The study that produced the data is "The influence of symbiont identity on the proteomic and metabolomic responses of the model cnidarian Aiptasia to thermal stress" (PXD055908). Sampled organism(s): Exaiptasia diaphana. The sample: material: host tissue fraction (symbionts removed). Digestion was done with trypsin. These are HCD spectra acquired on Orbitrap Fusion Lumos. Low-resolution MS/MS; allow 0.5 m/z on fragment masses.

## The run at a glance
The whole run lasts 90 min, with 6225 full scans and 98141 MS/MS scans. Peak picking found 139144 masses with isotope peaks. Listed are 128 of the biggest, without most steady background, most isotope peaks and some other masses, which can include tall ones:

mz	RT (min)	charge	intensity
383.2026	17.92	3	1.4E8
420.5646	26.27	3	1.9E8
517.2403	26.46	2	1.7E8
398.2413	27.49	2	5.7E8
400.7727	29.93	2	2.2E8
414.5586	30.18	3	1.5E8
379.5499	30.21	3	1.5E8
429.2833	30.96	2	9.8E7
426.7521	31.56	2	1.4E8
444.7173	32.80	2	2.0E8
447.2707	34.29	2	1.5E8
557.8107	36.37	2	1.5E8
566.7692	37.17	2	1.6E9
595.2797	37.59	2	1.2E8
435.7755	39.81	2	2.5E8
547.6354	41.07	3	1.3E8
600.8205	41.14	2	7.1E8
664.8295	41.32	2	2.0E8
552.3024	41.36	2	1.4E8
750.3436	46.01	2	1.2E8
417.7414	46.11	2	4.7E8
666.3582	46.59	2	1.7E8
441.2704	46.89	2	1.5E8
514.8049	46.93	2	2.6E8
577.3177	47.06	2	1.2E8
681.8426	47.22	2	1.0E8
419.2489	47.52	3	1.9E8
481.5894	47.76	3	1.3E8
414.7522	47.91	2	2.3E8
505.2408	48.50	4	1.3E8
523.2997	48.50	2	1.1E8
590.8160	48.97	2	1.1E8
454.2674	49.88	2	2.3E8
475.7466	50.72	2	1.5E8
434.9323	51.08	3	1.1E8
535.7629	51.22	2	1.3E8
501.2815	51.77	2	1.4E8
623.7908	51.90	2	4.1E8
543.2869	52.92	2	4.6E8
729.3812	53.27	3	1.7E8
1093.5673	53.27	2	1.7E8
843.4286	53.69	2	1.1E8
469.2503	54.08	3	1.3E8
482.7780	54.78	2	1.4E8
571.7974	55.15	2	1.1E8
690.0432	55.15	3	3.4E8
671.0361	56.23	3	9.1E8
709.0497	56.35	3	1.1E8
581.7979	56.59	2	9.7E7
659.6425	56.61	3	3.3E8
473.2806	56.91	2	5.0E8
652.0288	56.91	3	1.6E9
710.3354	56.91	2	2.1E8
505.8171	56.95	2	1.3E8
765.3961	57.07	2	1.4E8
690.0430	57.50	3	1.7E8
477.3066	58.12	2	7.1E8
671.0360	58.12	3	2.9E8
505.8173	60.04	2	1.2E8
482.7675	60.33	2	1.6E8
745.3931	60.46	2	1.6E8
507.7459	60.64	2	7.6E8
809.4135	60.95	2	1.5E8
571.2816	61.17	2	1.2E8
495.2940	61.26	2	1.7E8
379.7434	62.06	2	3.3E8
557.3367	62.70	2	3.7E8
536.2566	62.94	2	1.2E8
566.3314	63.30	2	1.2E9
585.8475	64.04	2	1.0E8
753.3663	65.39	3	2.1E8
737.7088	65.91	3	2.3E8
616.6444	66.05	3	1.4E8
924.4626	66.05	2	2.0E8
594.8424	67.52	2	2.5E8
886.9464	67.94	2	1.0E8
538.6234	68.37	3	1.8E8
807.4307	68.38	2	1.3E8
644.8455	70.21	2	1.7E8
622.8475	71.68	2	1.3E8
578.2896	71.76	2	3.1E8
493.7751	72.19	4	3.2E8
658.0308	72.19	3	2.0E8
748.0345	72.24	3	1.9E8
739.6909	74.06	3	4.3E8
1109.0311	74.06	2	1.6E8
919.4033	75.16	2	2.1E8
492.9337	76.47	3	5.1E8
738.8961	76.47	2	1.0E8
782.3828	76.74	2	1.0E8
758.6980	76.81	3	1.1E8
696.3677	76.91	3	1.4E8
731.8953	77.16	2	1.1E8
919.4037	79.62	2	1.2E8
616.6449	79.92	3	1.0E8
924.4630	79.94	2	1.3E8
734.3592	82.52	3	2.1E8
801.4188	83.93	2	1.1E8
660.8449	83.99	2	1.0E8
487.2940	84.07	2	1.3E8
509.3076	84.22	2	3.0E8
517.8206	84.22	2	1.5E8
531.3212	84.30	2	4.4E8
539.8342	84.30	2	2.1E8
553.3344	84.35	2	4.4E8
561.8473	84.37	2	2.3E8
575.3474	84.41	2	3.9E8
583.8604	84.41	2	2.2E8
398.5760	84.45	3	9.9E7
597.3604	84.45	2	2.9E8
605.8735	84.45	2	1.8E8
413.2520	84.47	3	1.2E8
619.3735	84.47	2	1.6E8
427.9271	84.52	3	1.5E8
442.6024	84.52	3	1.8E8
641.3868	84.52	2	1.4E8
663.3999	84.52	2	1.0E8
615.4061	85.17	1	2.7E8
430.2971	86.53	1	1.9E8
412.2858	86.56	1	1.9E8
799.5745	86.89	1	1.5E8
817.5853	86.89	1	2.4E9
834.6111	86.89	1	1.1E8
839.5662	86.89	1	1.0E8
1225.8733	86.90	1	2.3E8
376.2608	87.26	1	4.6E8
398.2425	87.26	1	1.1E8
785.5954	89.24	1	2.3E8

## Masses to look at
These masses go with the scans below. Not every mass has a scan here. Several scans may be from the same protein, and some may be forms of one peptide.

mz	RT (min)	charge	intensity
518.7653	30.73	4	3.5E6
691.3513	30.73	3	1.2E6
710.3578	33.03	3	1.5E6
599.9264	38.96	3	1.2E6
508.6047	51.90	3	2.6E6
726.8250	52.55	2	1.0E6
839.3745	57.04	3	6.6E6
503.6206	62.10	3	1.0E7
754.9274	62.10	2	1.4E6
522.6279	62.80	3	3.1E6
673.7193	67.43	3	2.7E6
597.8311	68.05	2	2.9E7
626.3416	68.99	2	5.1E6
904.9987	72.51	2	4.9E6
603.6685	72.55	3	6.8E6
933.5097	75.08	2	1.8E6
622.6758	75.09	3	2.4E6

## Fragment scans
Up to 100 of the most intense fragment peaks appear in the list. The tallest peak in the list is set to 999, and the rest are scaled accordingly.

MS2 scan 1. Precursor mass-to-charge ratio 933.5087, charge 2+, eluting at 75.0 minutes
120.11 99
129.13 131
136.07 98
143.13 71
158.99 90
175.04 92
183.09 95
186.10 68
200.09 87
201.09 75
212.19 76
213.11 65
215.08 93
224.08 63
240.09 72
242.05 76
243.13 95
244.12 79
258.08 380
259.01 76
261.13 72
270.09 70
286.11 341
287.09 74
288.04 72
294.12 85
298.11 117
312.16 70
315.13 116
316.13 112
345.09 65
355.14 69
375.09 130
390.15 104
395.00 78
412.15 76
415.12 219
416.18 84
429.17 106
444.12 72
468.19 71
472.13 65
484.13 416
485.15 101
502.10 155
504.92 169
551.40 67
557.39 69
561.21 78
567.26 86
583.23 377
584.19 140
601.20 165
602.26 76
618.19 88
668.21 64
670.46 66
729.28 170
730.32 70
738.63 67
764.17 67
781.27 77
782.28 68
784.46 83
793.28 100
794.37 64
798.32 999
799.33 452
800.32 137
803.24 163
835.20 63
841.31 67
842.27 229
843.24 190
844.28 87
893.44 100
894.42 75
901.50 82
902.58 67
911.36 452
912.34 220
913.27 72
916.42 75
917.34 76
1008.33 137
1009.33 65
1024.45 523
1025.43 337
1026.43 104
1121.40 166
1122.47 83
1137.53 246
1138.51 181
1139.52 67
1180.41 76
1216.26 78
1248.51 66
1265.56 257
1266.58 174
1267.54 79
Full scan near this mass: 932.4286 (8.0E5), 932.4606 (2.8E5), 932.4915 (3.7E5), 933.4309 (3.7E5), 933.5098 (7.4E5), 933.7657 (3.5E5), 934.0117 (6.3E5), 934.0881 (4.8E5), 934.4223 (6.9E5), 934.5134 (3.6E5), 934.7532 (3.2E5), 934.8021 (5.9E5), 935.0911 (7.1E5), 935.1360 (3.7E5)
Top candidate: (cam)-DIESVQIIIPQNQVGR
Estimated probability: 0.60
Next best: D(cam)IESVQIIIPQNQVGR (prob. 0.10); something unlisted (prob. 0.30)
Fragment matches for the leading candidate: y1 175.04; y2-NH3 215.08; a2 258.08; b2 286.11; b3 415.12; b3 M+1 416.18; b4-H2O 484.13; b4-H2O M+1 485.15; b4 502.10; b5-H2O 583.23; b5-H2O M+1 584.19; b5 601.20; b5 M+1 602.26; b6 729.28; b6 M+1 730.32; y7-NH3 781.27; y7 798.32; y7 M+1 799.33; b7 842.27; y8-H2O 893.44; y8 911.36; y8 M+1 912.34; y9 1024.45; y9 M+1 1025.43; y10 1137.53; y10 M+1 1138.51; y11-NH3 1248.51; y11 1265.56; y11 M+1 1266.58

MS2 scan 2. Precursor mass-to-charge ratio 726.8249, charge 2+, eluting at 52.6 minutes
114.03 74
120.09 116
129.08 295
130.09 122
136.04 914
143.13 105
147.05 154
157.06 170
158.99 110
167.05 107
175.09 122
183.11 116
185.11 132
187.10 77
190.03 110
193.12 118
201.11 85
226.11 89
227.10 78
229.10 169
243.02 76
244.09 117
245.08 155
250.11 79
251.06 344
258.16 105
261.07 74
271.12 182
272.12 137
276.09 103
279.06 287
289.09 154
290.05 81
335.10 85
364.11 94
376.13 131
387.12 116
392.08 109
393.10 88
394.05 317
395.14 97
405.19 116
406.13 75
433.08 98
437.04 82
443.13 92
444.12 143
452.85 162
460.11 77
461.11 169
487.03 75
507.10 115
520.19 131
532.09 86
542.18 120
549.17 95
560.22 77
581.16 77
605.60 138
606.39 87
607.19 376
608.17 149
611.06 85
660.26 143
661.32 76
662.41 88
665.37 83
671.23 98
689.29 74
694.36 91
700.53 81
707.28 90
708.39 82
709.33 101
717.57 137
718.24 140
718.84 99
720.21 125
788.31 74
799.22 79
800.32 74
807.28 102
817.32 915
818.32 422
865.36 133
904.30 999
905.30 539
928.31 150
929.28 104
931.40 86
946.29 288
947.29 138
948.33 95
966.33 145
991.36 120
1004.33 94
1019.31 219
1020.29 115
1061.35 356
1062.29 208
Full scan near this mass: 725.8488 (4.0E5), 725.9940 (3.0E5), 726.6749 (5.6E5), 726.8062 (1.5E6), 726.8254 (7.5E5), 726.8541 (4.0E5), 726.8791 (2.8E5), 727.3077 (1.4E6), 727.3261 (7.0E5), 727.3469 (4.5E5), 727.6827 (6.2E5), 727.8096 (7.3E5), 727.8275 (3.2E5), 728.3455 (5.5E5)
Top candidate: VGNYDPFTDD(cam)PR
Estimated probability: 0.50
Next best: VGNYDPFTD(cam)DPR (prob. 0.25); something unlisted (prob. 0.25)
Fragment matches for the leading candidate: F immonium 120.09; a2 129.08; Y immonium 136.04; b2 157.06; y1 175.09; a3 243.02; b3 271.12; y3 444.12; y7 2+ 452.85; b5-NH3 532.09; y4-NH3 542.18; b5 549.17; y5 660.26; y5 M+1 661.32; y6 807.28; y7 904.30; y7 M+1 905.30; b9-H2O 991.36; y8 1019.31; y8 M+1 1020.29

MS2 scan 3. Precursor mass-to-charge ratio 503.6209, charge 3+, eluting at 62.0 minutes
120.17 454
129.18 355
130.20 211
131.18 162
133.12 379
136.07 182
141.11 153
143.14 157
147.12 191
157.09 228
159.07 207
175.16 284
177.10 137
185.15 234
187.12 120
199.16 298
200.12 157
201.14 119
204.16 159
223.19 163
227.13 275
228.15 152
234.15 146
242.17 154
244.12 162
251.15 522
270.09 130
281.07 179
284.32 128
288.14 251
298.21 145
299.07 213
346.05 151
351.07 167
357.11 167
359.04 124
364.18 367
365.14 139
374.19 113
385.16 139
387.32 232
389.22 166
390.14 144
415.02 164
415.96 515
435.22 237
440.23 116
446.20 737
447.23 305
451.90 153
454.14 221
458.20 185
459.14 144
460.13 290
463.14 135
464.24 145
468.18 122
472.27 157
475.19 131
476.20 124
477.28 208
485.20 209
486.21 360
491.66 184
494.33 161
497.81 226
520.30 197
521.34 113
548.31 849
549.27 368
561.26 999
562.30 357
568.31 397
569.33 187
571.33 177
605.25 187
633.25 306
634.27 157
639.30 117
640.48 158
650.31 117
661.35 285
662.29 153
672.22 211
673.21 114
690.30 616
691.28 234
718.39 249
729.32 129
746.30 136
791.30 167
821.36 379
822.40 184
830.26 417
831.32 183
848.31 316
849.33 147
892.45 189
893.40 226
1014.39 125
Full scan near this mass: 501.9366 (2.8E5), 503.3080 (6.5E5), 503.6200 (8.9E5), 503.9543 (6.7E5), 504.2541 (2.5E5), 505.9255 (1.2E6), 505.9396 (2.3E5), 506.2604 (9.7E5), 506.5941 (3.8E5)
Top candidate: LHLLAIGTEDGTLR
Estimated probability: 0.99
Fragment matches: y1-H2O 157.09; y1 175.16; b2 251.15; y2 288.14; b3 364.18; y3 389.22; y4 446.20; y4 M+1 447.23; b4 477.28; b5 548.31; b5 M+1 549.27; y5 561.26; y5 M+1 562.30; b6 661.35; b6 M+1 662.29; y6 690.30; y6 M+1 691.28; b7 718.39; y7 791.30; y8 848.31; y8 M+1 849.33

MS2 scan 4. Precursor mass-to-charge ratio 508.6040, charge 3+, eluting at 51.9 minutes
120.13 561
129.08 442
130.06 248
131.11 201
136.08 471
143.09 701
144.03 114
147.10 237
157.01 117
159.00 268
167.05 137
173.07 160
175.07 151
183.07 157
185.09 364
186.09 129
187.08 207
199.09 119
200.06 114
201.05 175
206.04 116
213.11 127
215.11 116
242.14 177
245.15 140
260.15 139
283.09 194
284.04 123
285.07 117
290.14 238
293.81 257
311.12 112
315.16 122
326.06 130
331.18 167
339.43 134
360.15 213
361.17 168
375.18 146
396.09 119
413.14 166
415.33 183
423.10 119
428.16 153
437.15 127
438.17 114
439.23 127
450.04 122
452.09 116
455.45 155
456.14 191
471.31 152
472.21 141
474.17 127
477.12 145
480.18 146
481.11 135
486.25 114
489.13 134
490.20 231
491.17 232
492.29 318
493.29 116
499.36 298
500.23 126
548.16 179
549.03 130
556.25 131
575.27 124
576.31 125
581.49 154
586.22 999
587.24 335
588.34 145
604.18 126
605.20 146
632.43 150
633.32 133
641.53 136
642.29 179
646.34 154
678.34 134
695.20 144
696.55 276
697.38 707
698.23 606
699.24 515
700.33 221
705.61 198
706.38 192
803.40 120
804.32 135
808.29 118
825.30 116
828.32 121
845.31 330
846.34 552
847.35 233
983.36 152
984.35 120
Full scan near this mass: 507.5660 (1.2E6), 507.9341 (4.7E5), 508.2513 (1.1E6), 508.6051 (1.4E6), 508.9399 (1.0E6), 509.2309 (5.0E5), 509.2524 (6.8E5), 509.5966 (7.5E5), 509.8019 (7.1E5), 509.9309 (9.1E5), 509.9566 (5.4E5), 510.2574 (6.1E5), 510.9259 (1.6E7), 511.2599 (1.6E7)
Top candidate: IQE(cam)LHFLPEQGR
Estimated probability: 0.75
Next best: IQELH(cam)FLPEQGR (prob. 0.10); (cam)-IQELHFLPEQGR (prob. 0.05)
Fragment matches for the leading candidate: F immonium 120.13; y1 175.07; b2 242.14; y3 360.15; b6 2+ 413.14; b3 428.16; y4 489.13; y8 2+ 492.29; y5 586.22; y5 M+1 587.24; b5 678.34; b6 825.30; y7 846.34; y7 M+1 847.35; y8 983.36; y8 M+1 984.35

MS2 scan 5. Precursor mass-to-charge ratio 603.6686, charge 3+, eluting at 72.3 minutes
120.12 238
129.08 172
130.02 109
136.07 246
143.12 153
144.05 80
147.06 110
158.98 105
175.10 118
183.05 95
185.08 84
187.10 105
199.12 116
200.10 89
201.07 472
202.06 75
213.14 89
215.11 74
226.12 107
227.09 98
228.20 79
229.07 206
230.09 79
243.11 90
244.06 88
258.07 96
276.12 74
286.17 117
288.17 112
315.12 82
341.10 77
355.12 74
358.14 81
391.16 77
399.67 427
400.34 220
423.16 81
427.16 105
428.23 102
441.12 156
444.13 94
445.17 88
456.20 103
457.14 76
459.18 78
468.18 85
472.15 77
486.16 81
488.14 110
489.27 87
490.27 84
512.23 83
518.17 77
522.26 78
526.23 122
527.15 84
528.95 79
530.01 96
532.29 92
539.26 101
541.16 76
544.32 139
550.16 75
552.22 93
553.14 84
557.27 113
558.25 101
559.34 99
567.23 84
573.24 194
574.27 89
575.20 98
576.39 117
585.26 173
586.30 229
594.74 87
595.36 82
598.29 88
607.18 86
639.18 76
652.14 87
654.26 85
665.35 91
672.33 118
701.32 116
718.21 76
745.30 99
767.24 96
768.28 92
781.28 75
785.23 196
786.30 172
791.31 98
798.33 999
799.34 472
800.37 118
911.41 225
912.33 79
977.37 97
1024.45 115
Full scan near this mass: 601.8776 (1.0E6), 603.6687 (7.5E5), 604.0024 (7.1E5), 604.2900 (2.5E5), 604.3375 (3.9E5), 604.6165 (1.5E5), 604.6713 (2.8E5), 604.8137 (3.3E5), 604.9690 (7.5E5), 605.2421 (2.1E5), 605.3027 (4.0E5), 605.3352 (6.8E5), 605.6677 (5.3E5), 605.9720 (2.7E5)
Top candidate: DIESVQIIIPQNQVGR
Estimated probability: 0.99
Fragment matches: y1 175.10; a2 201.07; y2-NH3 215.11; b2 229.07; b3 358.14; y7 2+ 399.67; b4-H2O 427.16; y8 2+ 456.20; y4 459.18; b5-H2O 526.23; y5 573.24; y5 M+1 574.27; b6-H2O 654.26; b6 672.33; y6 701.32; y7-NH3 781.28; y7 798.33; y7 M+1 799.34; y8 911.41; y8 M+1 912.33

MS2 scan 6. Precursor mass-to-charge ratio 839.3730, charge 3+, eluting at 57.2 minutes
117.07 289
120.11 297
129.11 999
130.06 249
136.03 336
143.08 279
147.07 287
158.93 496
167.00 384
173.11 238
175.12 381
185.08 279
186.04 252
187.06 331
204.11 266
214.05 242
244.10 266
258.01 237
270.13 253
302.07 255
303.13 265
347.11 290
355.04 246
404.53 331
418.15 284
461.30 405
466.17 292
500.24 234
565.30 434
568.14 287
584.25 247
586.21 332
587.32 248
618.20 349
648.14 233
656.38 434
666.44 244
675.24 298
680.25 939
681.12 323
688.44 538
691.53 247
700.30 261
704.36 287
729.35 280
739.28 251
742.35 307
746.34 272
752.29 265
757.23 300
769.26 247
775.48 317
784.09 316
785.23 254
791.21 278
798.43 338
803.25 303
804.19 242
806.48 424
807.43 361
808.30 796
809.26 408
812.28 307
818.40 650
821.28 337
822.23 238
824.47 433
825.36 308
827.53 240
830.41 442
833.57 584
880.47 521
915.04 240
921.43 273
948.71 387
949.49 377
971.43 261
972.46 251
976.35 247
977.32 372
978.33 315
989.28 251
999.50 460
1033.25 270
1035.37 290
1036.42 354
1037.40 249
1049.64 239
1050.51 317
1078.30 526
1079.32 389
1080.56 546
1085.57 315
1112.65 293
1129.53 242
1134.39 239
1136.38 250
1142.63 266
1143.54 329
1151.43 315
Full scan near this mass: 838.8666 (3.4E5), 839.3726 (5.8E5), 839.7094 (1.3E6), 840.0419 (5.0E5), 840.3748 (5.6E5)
Top candidate: (cam)-SSDATTHFETAC(cam)DDIKDVYQR
Estimated probability: 0.35
Next best: SSD(cam)ATTHFETAC(cam)DDIKDVYQR (prob. 0.25); something unlisted (prob. 0.40)
Fragment matches for the leading candidate: a1 117.07; F immonium 120.11; Y immonium 136.03; y1 175.12; a2 204.11; b2-H2O 214.05; y2 303.13; b3 347.11; b4 418.15; y3 466.17; y4 565.30; b10 2+ 568.14; y10 2+ 656.38; y5 680.25; y5 M+1 681.12; b7-H2O 739.28; y12 2+ 742.35; b7 757.23; b14 2+ 798.43; y6 808.30; y6 M+1 809.26; prec-H2O 3+ 833.57; y14 2+ 880.47; y7 921.43; y15 2+ 948.71; b17 2+ 976.35; y16 2+ 999.50; b9 1033.25; y8 1036.42; y8 M+1 1037.40; y18 2+ 1085.57; b10 1134.39; y9 1151.43

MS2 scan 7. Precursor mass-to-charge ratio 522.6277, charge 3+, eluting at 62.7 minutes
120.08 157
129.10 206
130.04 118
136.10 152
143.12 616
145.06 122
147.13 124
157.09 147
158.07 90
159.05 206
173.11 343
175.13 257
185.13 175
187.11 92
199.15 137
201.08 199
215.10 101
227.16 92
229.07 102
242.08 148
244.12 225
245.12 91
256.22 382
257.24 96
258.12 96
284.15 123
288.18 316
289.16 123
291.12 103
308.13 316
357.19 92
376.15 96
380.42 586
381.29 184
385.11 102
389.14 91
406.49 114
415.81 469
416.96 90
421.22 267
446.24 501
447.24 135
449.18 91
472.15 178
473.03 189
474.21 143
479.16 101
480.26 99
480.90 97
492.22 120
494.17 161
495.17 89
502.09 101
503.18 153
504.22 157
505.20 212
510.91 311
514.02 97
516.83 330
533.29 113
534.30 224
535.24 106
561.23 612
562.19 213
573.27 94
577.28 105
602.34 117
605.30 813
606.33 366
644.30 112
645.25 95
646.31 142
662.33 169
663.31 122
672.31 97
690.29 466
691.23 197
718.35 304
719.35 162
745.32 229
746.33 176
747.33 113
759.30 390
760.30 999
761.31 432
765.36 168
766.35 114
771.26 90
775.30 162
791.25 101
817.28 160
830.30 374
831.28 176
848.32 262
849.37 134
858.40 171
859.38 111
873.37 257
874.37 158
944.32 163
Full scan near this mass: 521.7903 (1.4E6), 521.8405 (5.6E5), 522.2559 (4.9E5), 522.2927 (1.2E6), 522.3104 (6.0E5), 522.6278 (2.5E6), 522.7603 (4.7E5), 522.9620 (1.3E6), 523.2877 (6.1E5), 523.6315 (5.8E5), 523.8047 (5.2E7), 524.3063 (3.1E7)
Top candidate: LH(cam)LLAIGTEDGTLR
Estimated probability: 0.50
Next best: (cam)-LHLLAIGTEDGTLR (prob. 0.25); something unlisted (prob. 0.25)
Fragment matches for the leading candidate: y1-H2O 157.09; y1 175.13; y2 288.18; b2 308.13; y3 389.14; b3 421.22; y4 446.24; y4 M+1 447.24; b4 534.30; b4 M+1 535.24; y5 561.23; y5 M+1 562.19; y11 2+ 573.27; b5 605.30; b5 M+1 606.33; y6-H2O 672.31; y6 690.29; y6 M+1 691.23; b6 718.35; b6 M+1 719.35; y7 791.25; y8 848.32; y8 M+1 849.37

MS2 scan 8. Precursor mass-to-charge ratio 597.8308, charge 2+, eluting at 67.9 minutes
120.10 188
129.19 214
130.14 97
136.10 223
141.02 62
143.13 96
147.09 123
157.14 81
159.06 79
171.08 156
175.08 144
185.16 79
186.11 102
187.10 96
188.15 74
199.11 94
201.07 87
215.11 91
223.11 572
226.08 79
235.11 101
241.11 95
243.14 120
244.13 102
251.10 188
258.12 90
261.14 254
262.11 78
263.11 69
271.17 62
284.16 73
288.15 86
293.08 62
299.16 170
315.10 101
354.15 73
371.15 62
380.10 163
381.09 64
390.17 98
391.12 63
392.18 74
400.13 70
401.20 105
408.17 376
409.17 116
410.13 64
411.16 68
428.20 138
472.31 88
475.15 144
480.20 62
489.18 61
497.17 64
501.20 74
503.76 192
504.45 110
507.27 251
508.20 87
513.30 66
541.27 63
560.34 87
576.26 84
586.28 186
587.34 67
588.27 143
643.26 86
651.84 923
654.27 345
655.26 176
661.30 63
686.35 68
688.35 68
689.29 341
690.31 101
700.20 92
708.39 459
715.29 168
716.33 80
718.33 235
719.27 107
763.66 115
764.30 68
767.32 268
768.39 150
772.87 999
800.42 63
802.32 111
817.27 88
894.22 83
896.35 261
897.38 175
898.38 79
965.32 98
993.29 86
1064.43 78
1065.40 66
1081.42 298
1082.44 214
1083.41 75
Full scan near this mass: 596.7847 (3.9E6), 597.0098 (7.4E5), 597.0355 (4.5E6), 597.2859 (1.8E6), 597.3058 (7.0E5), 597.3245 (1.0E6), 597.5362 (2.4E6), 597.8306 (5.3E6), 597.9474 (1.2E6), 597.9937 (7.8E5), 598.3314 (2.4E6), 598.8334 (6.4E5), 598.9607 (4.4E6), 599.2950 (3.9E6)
Top candidate: LGQELFVFNK
Estimated probability: 0.99
Fragment matches: F immonium 120.10; a2 143.13; y1 147.09; b2 171.08; y2-H2O 243.14; y2 261.14; a3 271.17; b3 299.16; y3-H2O 390.17; a4 400.13; y3 408.17; y3 M+1 409.17; b4-NH3 411.16; b4 428.20; y4-H2O 489.18; y4 507.27; y4 M+1 508.20; b5 541.27; y5 654.27; y5 M+1 655.26; b6 688.35; y6 767.32; y6 M+1 768.39; y7 896.35; y7 M+1 897.38; y9-NH3 1064.43; y9-NH3 M+1 1065.40; y9 1081.42; y9 M+1 1082.44

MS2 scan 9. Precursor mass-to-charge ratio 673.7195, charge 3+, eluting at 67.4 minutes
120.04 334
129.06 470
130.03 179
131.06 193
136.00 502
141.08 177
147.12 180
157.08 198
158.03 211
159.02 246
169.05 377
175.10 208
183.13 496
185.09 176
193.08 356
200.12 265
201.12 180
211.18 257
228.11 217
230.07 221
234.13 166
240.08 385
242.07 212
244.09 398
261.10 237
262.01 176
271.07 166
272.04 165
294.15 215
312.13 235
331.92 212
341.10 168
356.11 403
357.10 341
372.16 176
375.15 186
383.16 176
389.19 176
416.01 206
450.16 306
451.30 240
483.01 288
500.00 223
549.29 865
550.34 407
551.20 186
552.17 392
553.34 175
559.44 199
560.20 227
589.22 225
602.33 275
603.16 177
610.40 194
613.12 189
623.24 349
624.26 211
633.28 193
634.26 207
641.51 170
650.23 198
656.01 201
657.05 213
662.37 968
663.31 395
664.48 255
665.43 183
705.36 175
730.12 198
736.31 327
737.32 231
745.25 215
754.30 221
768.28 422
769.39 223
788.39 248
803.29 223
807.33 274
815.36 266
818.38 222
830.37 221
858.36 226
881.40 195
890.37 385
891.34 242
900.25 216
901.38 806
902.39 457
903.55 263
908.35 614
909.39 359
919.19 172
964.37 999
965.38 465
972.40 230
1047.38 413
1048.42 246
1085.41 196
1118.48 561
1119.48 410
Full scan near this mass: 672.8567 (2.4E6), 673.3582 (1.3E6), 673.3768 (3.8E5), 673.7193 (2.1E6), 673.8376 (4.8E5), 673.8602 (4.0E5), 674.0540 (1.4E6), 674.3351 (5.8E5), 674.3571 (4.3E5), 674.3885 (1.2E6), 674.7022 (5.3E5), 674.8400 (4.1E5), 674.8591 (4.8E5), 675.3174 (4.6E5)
Top candidate: HAIQVIPAAPITALAYQNK
Estimated probability: 0.99
Fragment matches: y1-H2O 129.06; Y immonium 136.00; y1 147.12; y2 261.10; y3 389.19; b4 450.16; b5 549.29; b5 M+1 550.34; y4 552.17; y4 M+1 553.34; y10 2+ 560.20; y5 623.24; b6 662.37; b6 M+1 663.31; y6 736.31; y7 807.33; b8 830.37; b9 901.38; b9 M+1 902.39; y8 908.35; y8 M+1 909.39; y10 1118.48; y10 M+1 1119.48

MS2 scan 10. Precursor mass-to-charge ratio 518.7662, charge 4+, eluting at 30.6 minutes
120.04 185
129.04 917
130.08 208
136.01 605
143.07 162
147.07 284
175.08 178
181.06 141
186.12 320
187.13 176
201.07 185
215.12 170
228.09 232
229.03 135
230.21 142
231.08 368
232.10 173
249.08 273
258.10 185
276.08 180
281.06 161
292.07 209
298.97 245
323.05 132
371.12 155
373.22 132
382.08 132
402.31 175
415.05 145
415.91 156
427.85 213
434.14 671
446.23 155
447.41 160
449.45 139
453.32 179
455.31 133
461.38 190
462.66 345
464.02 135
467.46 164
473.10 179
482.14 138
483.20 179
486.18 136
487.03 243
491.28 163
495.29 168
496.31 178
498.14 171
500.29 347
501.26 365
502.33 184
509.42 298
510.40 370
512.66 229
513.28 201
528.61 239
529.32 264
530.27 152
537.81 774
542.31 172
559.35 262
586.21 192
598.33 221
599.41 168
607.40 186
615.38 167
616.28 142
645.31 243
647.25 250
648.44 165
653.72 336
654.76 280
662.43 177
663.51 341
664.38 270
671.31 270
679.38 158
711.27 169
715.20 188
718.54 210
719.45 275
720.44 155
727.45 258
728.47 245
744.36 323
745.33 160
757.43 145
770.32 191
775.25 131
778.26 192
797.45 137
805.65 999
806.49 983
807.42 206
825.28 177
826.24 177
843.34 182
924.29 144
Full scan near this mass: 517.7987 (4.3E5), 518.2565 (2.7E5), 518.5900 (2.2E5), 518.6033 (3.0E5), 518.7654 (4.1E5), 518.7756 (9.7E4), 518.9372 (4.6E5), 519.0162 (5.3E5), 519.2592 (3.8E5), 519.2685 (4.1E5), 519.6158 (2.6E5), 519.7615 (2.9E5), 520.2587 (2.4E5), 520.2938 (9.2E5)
Top candidate: IYGKPGVQLTAC(cam)HQNETR
Estimated probability: 0.95
Fragment matches: Y immonium 136.01; y1 175.08; y2 276.08; b10 2+ 529.32; y14 3+ 537.81; b5 559.35; y10 2+ 615.38; y5 647.25; y17 3+ 653.72; y11 2+ 679.38; y13 2+ 757.43; y14 2+ 805.65; b8 843.34

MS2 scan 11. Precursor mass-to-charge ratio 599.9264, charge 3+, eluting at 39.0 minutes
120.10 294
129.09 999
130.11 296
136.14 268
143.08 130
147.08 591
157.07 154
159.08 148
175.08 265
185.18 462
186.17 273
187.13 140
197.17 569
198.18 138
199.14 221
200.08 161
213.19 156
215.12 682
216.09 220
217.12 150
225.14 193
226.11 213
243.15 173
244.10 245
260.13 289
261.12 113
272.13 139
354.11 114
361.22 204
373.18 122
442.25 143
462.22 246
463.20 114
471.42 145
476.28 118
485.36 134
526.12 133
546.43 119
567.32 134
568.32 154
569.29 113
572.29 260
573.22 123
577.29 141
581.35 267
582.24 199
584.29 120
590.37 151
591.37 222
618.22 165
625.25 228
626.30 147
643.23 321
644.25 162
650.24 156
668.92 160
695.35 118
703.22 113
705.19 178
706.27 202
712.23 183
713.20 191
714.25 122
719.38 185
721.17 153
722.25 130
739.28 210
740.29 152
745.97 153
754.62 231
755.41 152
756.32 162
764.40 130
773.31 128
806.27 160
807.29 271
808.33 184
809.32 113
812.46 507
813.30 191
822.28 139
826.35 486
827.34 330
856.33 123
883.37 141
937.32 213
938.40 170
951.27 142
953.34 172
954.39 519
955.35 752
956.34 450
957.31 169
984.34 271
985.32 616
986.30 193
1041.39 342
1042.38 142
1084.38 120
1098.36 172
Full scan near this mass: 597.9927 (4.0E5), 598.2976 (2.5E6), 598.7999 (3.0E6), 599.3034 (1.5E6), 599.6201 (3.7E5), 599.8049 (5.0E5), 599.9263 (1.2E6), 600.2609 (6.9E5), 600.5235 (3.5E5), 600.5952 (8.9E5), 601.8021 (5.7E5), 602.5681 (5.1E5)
Top candidate: SSDATTHFETAC(cam)DDIK
Estimated probability: 0.99
Fragment matches: F immonium 120.10; y1-H2O 129.09; y1 147.08; b2-H2O 157.07; b2 175.08; y2 260.13; b4 or y6 2+ 361.22; b5 462.22; y8 2+ 476.28; y10 2+ 618.22; y5 650.24; y11 2+ 668.92; b13 2+ 712.23; y12 2+ 719.38; y6 721.17; y14 2+ 812.46; y7 822.28; b15 2+ 826.35; y8 951.27; y9 1098.36

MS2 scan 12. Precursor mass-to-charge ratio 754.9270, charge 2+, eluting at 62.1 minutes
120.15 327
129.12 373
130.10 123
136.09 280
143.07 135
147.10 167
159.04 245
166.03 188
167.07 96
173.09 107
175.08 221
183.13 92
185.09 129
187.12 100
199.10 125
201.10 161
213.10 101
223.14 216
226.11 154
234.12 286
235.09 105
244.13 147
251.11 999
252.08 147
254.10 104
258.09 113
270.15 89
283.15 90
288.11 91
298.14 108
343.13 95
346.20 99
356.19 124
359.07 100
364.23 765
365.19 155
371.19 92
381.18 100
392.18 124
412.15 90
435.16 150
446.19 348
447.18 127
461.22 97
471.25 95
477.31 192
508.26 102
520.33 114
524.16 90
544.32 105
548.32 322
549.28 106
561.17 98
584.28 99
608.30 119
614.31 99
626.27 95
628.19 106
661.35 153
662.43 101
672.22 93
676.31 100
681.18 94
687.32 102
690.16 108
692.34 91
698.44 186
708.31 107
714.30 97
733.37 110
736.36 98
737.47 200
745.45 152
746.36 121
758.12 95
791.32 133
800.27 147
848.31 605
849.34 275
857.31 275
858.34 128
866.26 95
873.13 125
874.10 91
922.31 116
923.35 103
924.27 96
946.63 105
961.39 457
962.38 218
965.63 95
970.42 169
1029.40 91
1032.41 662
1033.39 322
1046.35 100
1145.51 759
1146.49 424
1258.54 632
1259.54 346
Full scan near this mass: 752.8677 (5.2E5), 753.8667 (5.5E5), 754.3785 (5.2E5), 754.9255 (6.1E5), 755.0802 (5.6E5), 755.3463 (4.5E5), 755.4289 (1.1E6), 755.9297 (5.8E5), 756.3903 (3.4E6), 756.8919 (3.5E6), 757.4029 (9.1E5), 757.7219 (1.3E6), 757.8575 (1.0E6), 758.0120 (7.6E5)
The same neutral mass as scan 3, in a different charge state and at about the same time. Recurring here: that scan's b6, y1, y2, y4, y5, y6, y7 and y8.
Top candidate: LHLLAIGTEDGTLR
Estimated probability: 0.99
Fragment matches: y1 175.08; a2 223.14; b2 251.11; y2-H2O 270.15; y2 288.11; b3-H2O 346.20; b3 364.23; b3 M+1 365.19; y3-H2O 371.19; y4 446.19; y4 M+1 447.18; b4 477.31; a5 520.33; b5 548.32; b5 M+1 549.28; y5 561.17; b6 661.35; y6-H2O 672.22; y6 690.16; y13 2+ 698.44; y7 791.32; y8 848.31; y8 M+1 849.34; y9 961.39; y9 M+1 962.38; y10 1032.41; y10 M+1 1033.39; y11 1145.51; y11 M+1 1146.49; y12 1258.54; y12 M+1 1259.54

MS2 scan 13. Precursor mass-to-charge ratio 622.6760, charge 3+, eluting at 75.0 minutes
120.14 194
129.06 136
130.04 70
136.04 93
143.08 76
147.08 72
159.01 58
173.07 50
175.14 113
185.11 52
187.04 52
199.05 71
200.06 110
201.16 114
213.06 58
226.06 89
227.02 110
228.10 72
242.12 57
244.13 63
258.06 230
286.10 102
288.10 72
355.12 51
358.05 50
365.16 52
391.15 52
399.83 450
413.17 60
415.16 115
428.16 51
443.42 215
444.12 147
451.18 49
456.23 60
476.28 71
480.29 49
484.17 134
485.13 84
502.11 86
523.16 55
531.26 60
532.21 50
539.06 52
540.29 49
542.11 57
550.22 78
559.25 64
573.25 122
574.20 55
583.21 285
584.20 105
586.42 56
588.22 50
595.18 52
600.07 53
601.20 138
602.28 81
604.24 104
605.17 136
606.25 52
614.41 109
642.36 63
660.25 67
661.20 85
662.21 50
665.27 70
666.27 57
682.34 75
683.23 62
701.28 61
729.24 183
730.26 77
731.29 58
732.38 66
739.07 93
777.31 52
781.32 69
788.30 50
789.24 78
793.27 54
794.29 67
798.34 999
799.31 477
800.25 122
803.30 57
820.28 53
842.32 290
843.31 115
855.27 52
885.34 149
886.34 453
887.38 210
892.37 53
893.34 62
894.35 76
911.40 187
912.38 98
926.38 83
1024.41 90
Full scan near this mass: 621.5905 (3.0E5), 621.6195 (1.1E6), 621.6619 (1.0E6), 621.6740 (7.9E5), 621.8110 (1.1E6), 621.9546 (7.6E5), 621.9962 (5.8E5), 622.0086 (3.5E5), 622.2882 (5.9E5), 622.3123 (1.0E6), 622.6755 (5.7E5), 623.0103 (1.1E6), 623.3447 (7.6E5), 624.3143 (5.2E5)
Relative to scan 5, this peptide measures about 57.02 Da heavier. Recurring here: that scan's y1, y5, y6, y7, y7 2+, y8 and y8 2+. Shifted by that mass: scan 5's b2 to 286.10, b3 to 415.16, b6 to 729.24.
Top candidate: (cam)-DIESVQIIIPQNQVGR
Estimated probability: 0.65
Next best: D(cam)IESVQIIIPQNQVGR (prob. 0.25); something unlisted (prob. 0.10)
Fragment matches for the leading candidate: b1 173.07; y1 175.14; a2 258.06; b2 286.10; y7 2+ 399.83; b3 415.16; y8 2+ 456.23; b4-H2O 484.17; b4 502.11; y5 573.25; b5-H2O or b10 2+ 583.21; b5 601.20; y6 701.28; b6 729.24; b6 M+1 730.26; y7-NH3 781.32; y7 798.34; y7 M+1 799.31; b7 842.32; b7 M+1 843.31; y8 911.40; y8 M+1 912.38; y9 1024.41

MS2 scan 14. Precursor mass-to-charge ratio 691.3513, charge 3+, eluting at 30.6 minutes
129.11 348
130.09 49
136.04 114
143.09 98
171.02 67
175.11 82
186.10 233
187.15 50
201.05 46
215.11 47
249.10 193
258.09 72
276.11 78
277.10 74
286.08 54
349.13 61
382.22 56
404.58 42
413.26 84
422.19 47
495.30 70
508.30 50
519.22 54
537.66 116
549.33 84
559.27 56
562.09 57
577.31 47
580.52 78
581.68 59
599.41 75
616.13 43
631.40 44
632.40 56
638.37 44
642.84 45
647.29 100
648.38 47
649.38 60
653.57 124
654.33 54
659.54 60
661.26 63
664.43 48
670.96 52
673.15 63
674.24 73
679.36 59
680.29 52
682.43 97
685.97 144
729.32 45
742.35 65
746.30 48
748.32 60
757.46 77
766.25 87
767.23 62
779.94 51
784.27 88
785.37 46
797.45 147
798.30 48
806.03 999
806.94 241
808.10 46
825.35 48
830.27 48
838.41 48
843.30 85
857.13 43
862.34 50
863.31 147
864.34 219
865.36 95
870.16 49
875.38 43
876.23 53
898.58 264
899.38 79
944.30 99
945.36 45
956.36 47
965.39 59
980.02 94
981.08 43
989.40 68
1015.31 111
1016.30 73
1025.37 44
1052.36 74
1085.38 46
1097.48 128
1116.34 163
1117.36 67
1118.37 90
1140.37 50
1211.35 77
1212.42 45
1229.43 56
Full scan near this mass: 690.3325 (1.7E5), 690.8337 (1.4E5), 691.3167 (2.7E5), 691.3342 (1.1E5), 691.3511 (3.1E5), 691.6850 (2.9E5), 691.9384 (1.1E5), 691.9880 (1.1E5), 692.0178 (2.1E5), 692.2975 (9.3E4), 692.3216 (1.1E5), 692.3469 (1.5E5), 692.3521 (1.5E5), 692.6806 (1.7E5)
The same neutral mass as scan 10, at another charge and at about the same time. Recurring here: that scan's y1, y2, y5, y11 2+, y13 2+, y14 2+, y14 3+ and y17 3+.
Top candidate: IYGKPGVQLTAC(cam)HQNETR
Estimated probability: 0.99
Fragment matches: Y immonium 136.04; y1 175.11; a2 249.10; y2-H2O 258.09; y2 276.11; y4 519.22; y14 3+ 537.66; b5 559.27; y5 647.29; y5 M+1 648.38; y17 3+ 653.57; y11 2+ 679.36; y13 2+ 757.46; y6-H2O 766.25; y6 784.27; y6 M+1 785.37; y14 2+ 806.03; b8 843.30; y16 2+ 898.58; y7 944.30; y7 M+1 945.36; y17 2+ 980.02; y8 1015.31; y8 M+1 1016.30; y9 1116.34; y9 M+1 1117.36; y10 1229.43

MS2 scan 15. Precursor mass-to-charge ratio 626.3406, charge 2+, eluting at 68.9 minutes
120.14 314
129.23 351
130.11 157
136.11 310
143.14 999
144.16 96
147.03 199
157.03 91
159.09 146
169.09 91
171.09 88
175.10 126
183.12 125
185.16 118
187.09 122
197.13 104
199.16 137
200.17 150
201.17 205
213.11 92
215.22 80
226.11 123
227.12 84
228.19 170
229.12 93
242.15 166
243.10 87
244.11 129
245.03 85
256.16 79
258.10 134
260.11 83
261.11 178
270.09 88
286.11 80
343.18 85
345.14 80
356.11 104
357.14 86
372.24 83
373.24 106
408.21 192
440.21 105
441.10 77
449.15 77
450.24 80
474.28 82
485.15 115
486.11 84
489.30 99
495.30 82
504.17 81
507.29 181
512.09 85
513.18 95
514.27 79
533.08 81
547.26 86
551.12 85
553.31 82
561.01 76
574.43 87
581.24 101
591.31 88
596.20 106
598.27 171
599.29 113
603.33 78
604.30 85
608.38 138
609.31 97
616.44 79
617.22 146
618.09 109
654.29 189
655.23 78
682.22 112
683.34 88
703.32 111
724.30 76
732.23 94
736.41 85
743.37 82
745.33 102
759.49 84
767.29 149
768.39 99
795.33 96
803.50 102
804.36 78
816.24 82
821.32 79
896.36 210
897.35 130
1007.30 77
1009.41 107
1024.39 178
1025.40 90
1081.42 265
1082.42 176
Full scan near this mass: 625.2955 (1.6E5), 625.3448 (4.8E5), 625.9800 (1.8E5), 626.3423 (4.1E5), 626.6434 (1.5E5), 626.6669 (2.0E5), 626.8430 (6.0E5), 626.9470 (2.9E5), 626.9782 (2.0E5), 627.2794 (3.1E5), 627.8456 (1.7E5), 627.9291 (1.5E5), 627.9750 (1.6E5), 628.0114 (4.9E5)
Against scan 8, this peptide measures about 57.02 Da heavier. The peaks in common include scan 8's y1, y2, y3, y4, y5, y6, y7 and y9. Shifted by that mass: that scan's b2 to 228.19, b3 to 356.11, b4 to 485.15, b5 to 598.27, b6 to 745.33.
Top candidate: (cam)-LGQELFVFNK
Estimated probability: 0.85
Next best: something unlisted (prob. 0.15)
Fragment matches: F immonium 120.14; y1-H2O 129.23; a1 143.14; y1 147.03; b1 171.09; a2 200.17; b2 228.19; y2-NH3 244.11; y2 261.11; b3 356.11; y3 408.21; y7 2+ 449.15; b4 485.15; y4-H2O 489.30; y4 507.29; b5-NH3 581.24; b5 598.27; prec-H2O 2+ 617.22; y5 654.29; y5 M+1 655.23; b6 745.33; y6 767.29; y7 896.36; y7 M+1 897.35; y8-NH3 1007.30; y8 1024.39; y8 M+1 1025.40; y9 1081.42; y9 M+1 1082.42

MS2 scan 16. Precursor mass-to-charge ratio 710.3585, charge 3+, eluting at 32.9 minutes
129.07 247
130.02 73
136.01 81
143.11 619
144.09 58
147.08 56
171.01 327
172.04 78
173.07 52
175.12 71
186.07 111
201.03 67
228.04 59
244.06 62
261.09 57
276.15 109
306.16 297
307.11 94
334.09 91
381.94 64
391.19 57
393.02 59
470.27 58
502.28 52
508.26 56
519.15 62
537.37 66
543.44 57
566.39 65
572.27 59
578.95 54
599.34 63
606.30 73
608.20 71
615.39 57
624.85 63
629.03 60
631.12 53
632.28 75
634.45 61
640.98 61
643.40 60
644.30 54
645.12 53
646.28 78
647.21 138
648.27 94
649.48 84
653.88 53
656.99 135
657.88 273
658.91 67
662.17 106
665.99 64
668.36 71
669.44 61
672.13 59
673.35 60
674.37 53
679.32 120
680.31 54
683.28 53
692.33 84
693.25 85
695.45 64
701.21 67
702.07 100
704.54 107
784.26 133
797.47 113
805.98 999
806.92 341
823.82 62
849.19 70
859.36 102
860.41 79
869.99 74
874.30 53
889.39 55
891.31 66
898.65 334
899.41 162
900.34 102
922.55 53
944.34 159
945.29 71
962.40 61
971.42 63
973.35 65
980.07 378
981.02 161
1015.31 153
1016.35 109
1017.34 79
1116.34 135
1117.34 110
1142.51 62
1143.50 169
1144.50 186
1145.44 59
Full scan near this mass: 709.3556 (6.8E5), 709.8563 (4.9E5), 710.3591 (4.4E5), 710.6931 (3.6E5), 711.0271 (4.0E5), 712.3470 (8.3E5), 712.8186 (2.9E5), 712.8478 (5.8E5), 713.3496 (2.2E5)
Compared with scan 10, the neutral mass is about 57.02 Da heavier. Recurring here: scan 10's y1, y2, y5, y10 2+ and y11 2+.
Top candidate: (cam)-IYGKPGVQLTAC(cam)HQNETR
Estimated probability: 0.90
Fragment matches: Y immonium 136.01; a1 143.11; b1 171.01; y1 175.12; y2 276.15; a2 306.16; b2 334.09; b3 391.19; y10 2+ 615.39; y5 647.21; y11 2+ 679.32; prec-H2O 3+ 704.54; y6 784.26; y14 2+ or b14 2+ 805.98; y15 2+ 869.99; y16 2+ 898.65; y7 944.34; y7 M+1 945.29; y17 2+ 980.07; y8 1015.31; y8 M+1 1016.35; y9 1116.34; y9 M+1 1117.34

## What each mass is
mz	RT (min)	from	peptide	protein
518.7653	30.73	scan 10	IYGKPGVQLTAC(cam)HQNETR	Lethal giant larvae (A0A913X5K3)
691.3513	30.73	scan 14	IYGKPGVQLTAC(cam)HQNETR	Lethal giant larvae (A0A913X5K3)
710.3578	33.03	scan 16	(cam)-IYGKPGVQLTAC(cam)HQNETR	Lethal giant larvae (A0A913X5K3)
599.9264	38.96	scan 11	SSDATTHFETAC(cam)DDIK	Rab GDP dissociation inhibitor (A0A913XNJ2)
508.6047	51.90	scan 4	IQE(cam)LHFLPEQGR (site uncertain)	Lethal giant larvae (A0A913X5K3)
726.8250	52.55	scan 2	VGNYDPFTDD(cam)PR (only a guess)	Lethal giant larvae (A0A913X5K3), if the peptide is right
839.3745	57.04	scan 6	(cam)-SSDATTHFETAC(cam)DDIKDVYQR (only a guess)	Rab GDP dissociation inhibitor (A0A913XNJ2), if the peptide is right
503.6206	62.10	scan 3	LHLLAIGTEDGTLR	Lethal giant larvae (A0A913X5K3)
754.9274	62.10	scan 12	LHLLAIGTEDGTLR	Lethal giant larvae (A0A913X5K3)
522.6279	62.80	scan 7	LH(cam)LLAIGTEDGTLR (only a guess)	Lethal giant larvae (A0A913X5K3), if the peptide is right
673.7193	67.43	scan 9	HAIQVIPAAPITALAYQNK	Lethal giant larvae (A0A913X5K3)
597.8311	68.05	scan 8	LGQELFVFNK	Lethal giant larvae (A0A913X5K3)
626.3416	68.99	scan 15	(cam)-LGQELFVFNK	Lethal giant larvae (A0A913X5K3)
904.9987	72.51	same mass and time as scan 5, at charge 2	DIESVQIIIPQNQVGR	Rab GDP dissociation inhibitor (A0A913XNJ2)
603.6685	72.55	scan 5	DIESVQIIIPQNQVGR	Rab GDP dissociation inhibitor (A0A913XNJ2)
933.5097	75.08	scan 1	(cam)-DIESVQIIIPQNQVGR (uncertain)	Rab GDP dissociation inhibitor (A0A913XNJ2), if the peptide is right
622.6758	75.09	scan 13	(cam)-DIESVQIIIPQNQVGR (site uncertain)	Rab GDP dissociation inhibitor (A0A913XNJ2)

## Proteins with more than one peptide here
- Scans 3, 4, 8, 9, 10, 12, 14, 15 and 16: 5 peptides of Lethal giant larvae (A0A913X5K3). These scans cover residues 21-30, 49-92 and 572-590 of its 1181 residues. Scans 2 and 7 may belong here too.
- Scans 5, 11 and 13: 2 peptides of Rab GDP dissociation inhibitor (A0A913XNJ2). These scans cover residues 323-338 and 413-428 of its 451 residues. Scans 1 and 6 may belong here too.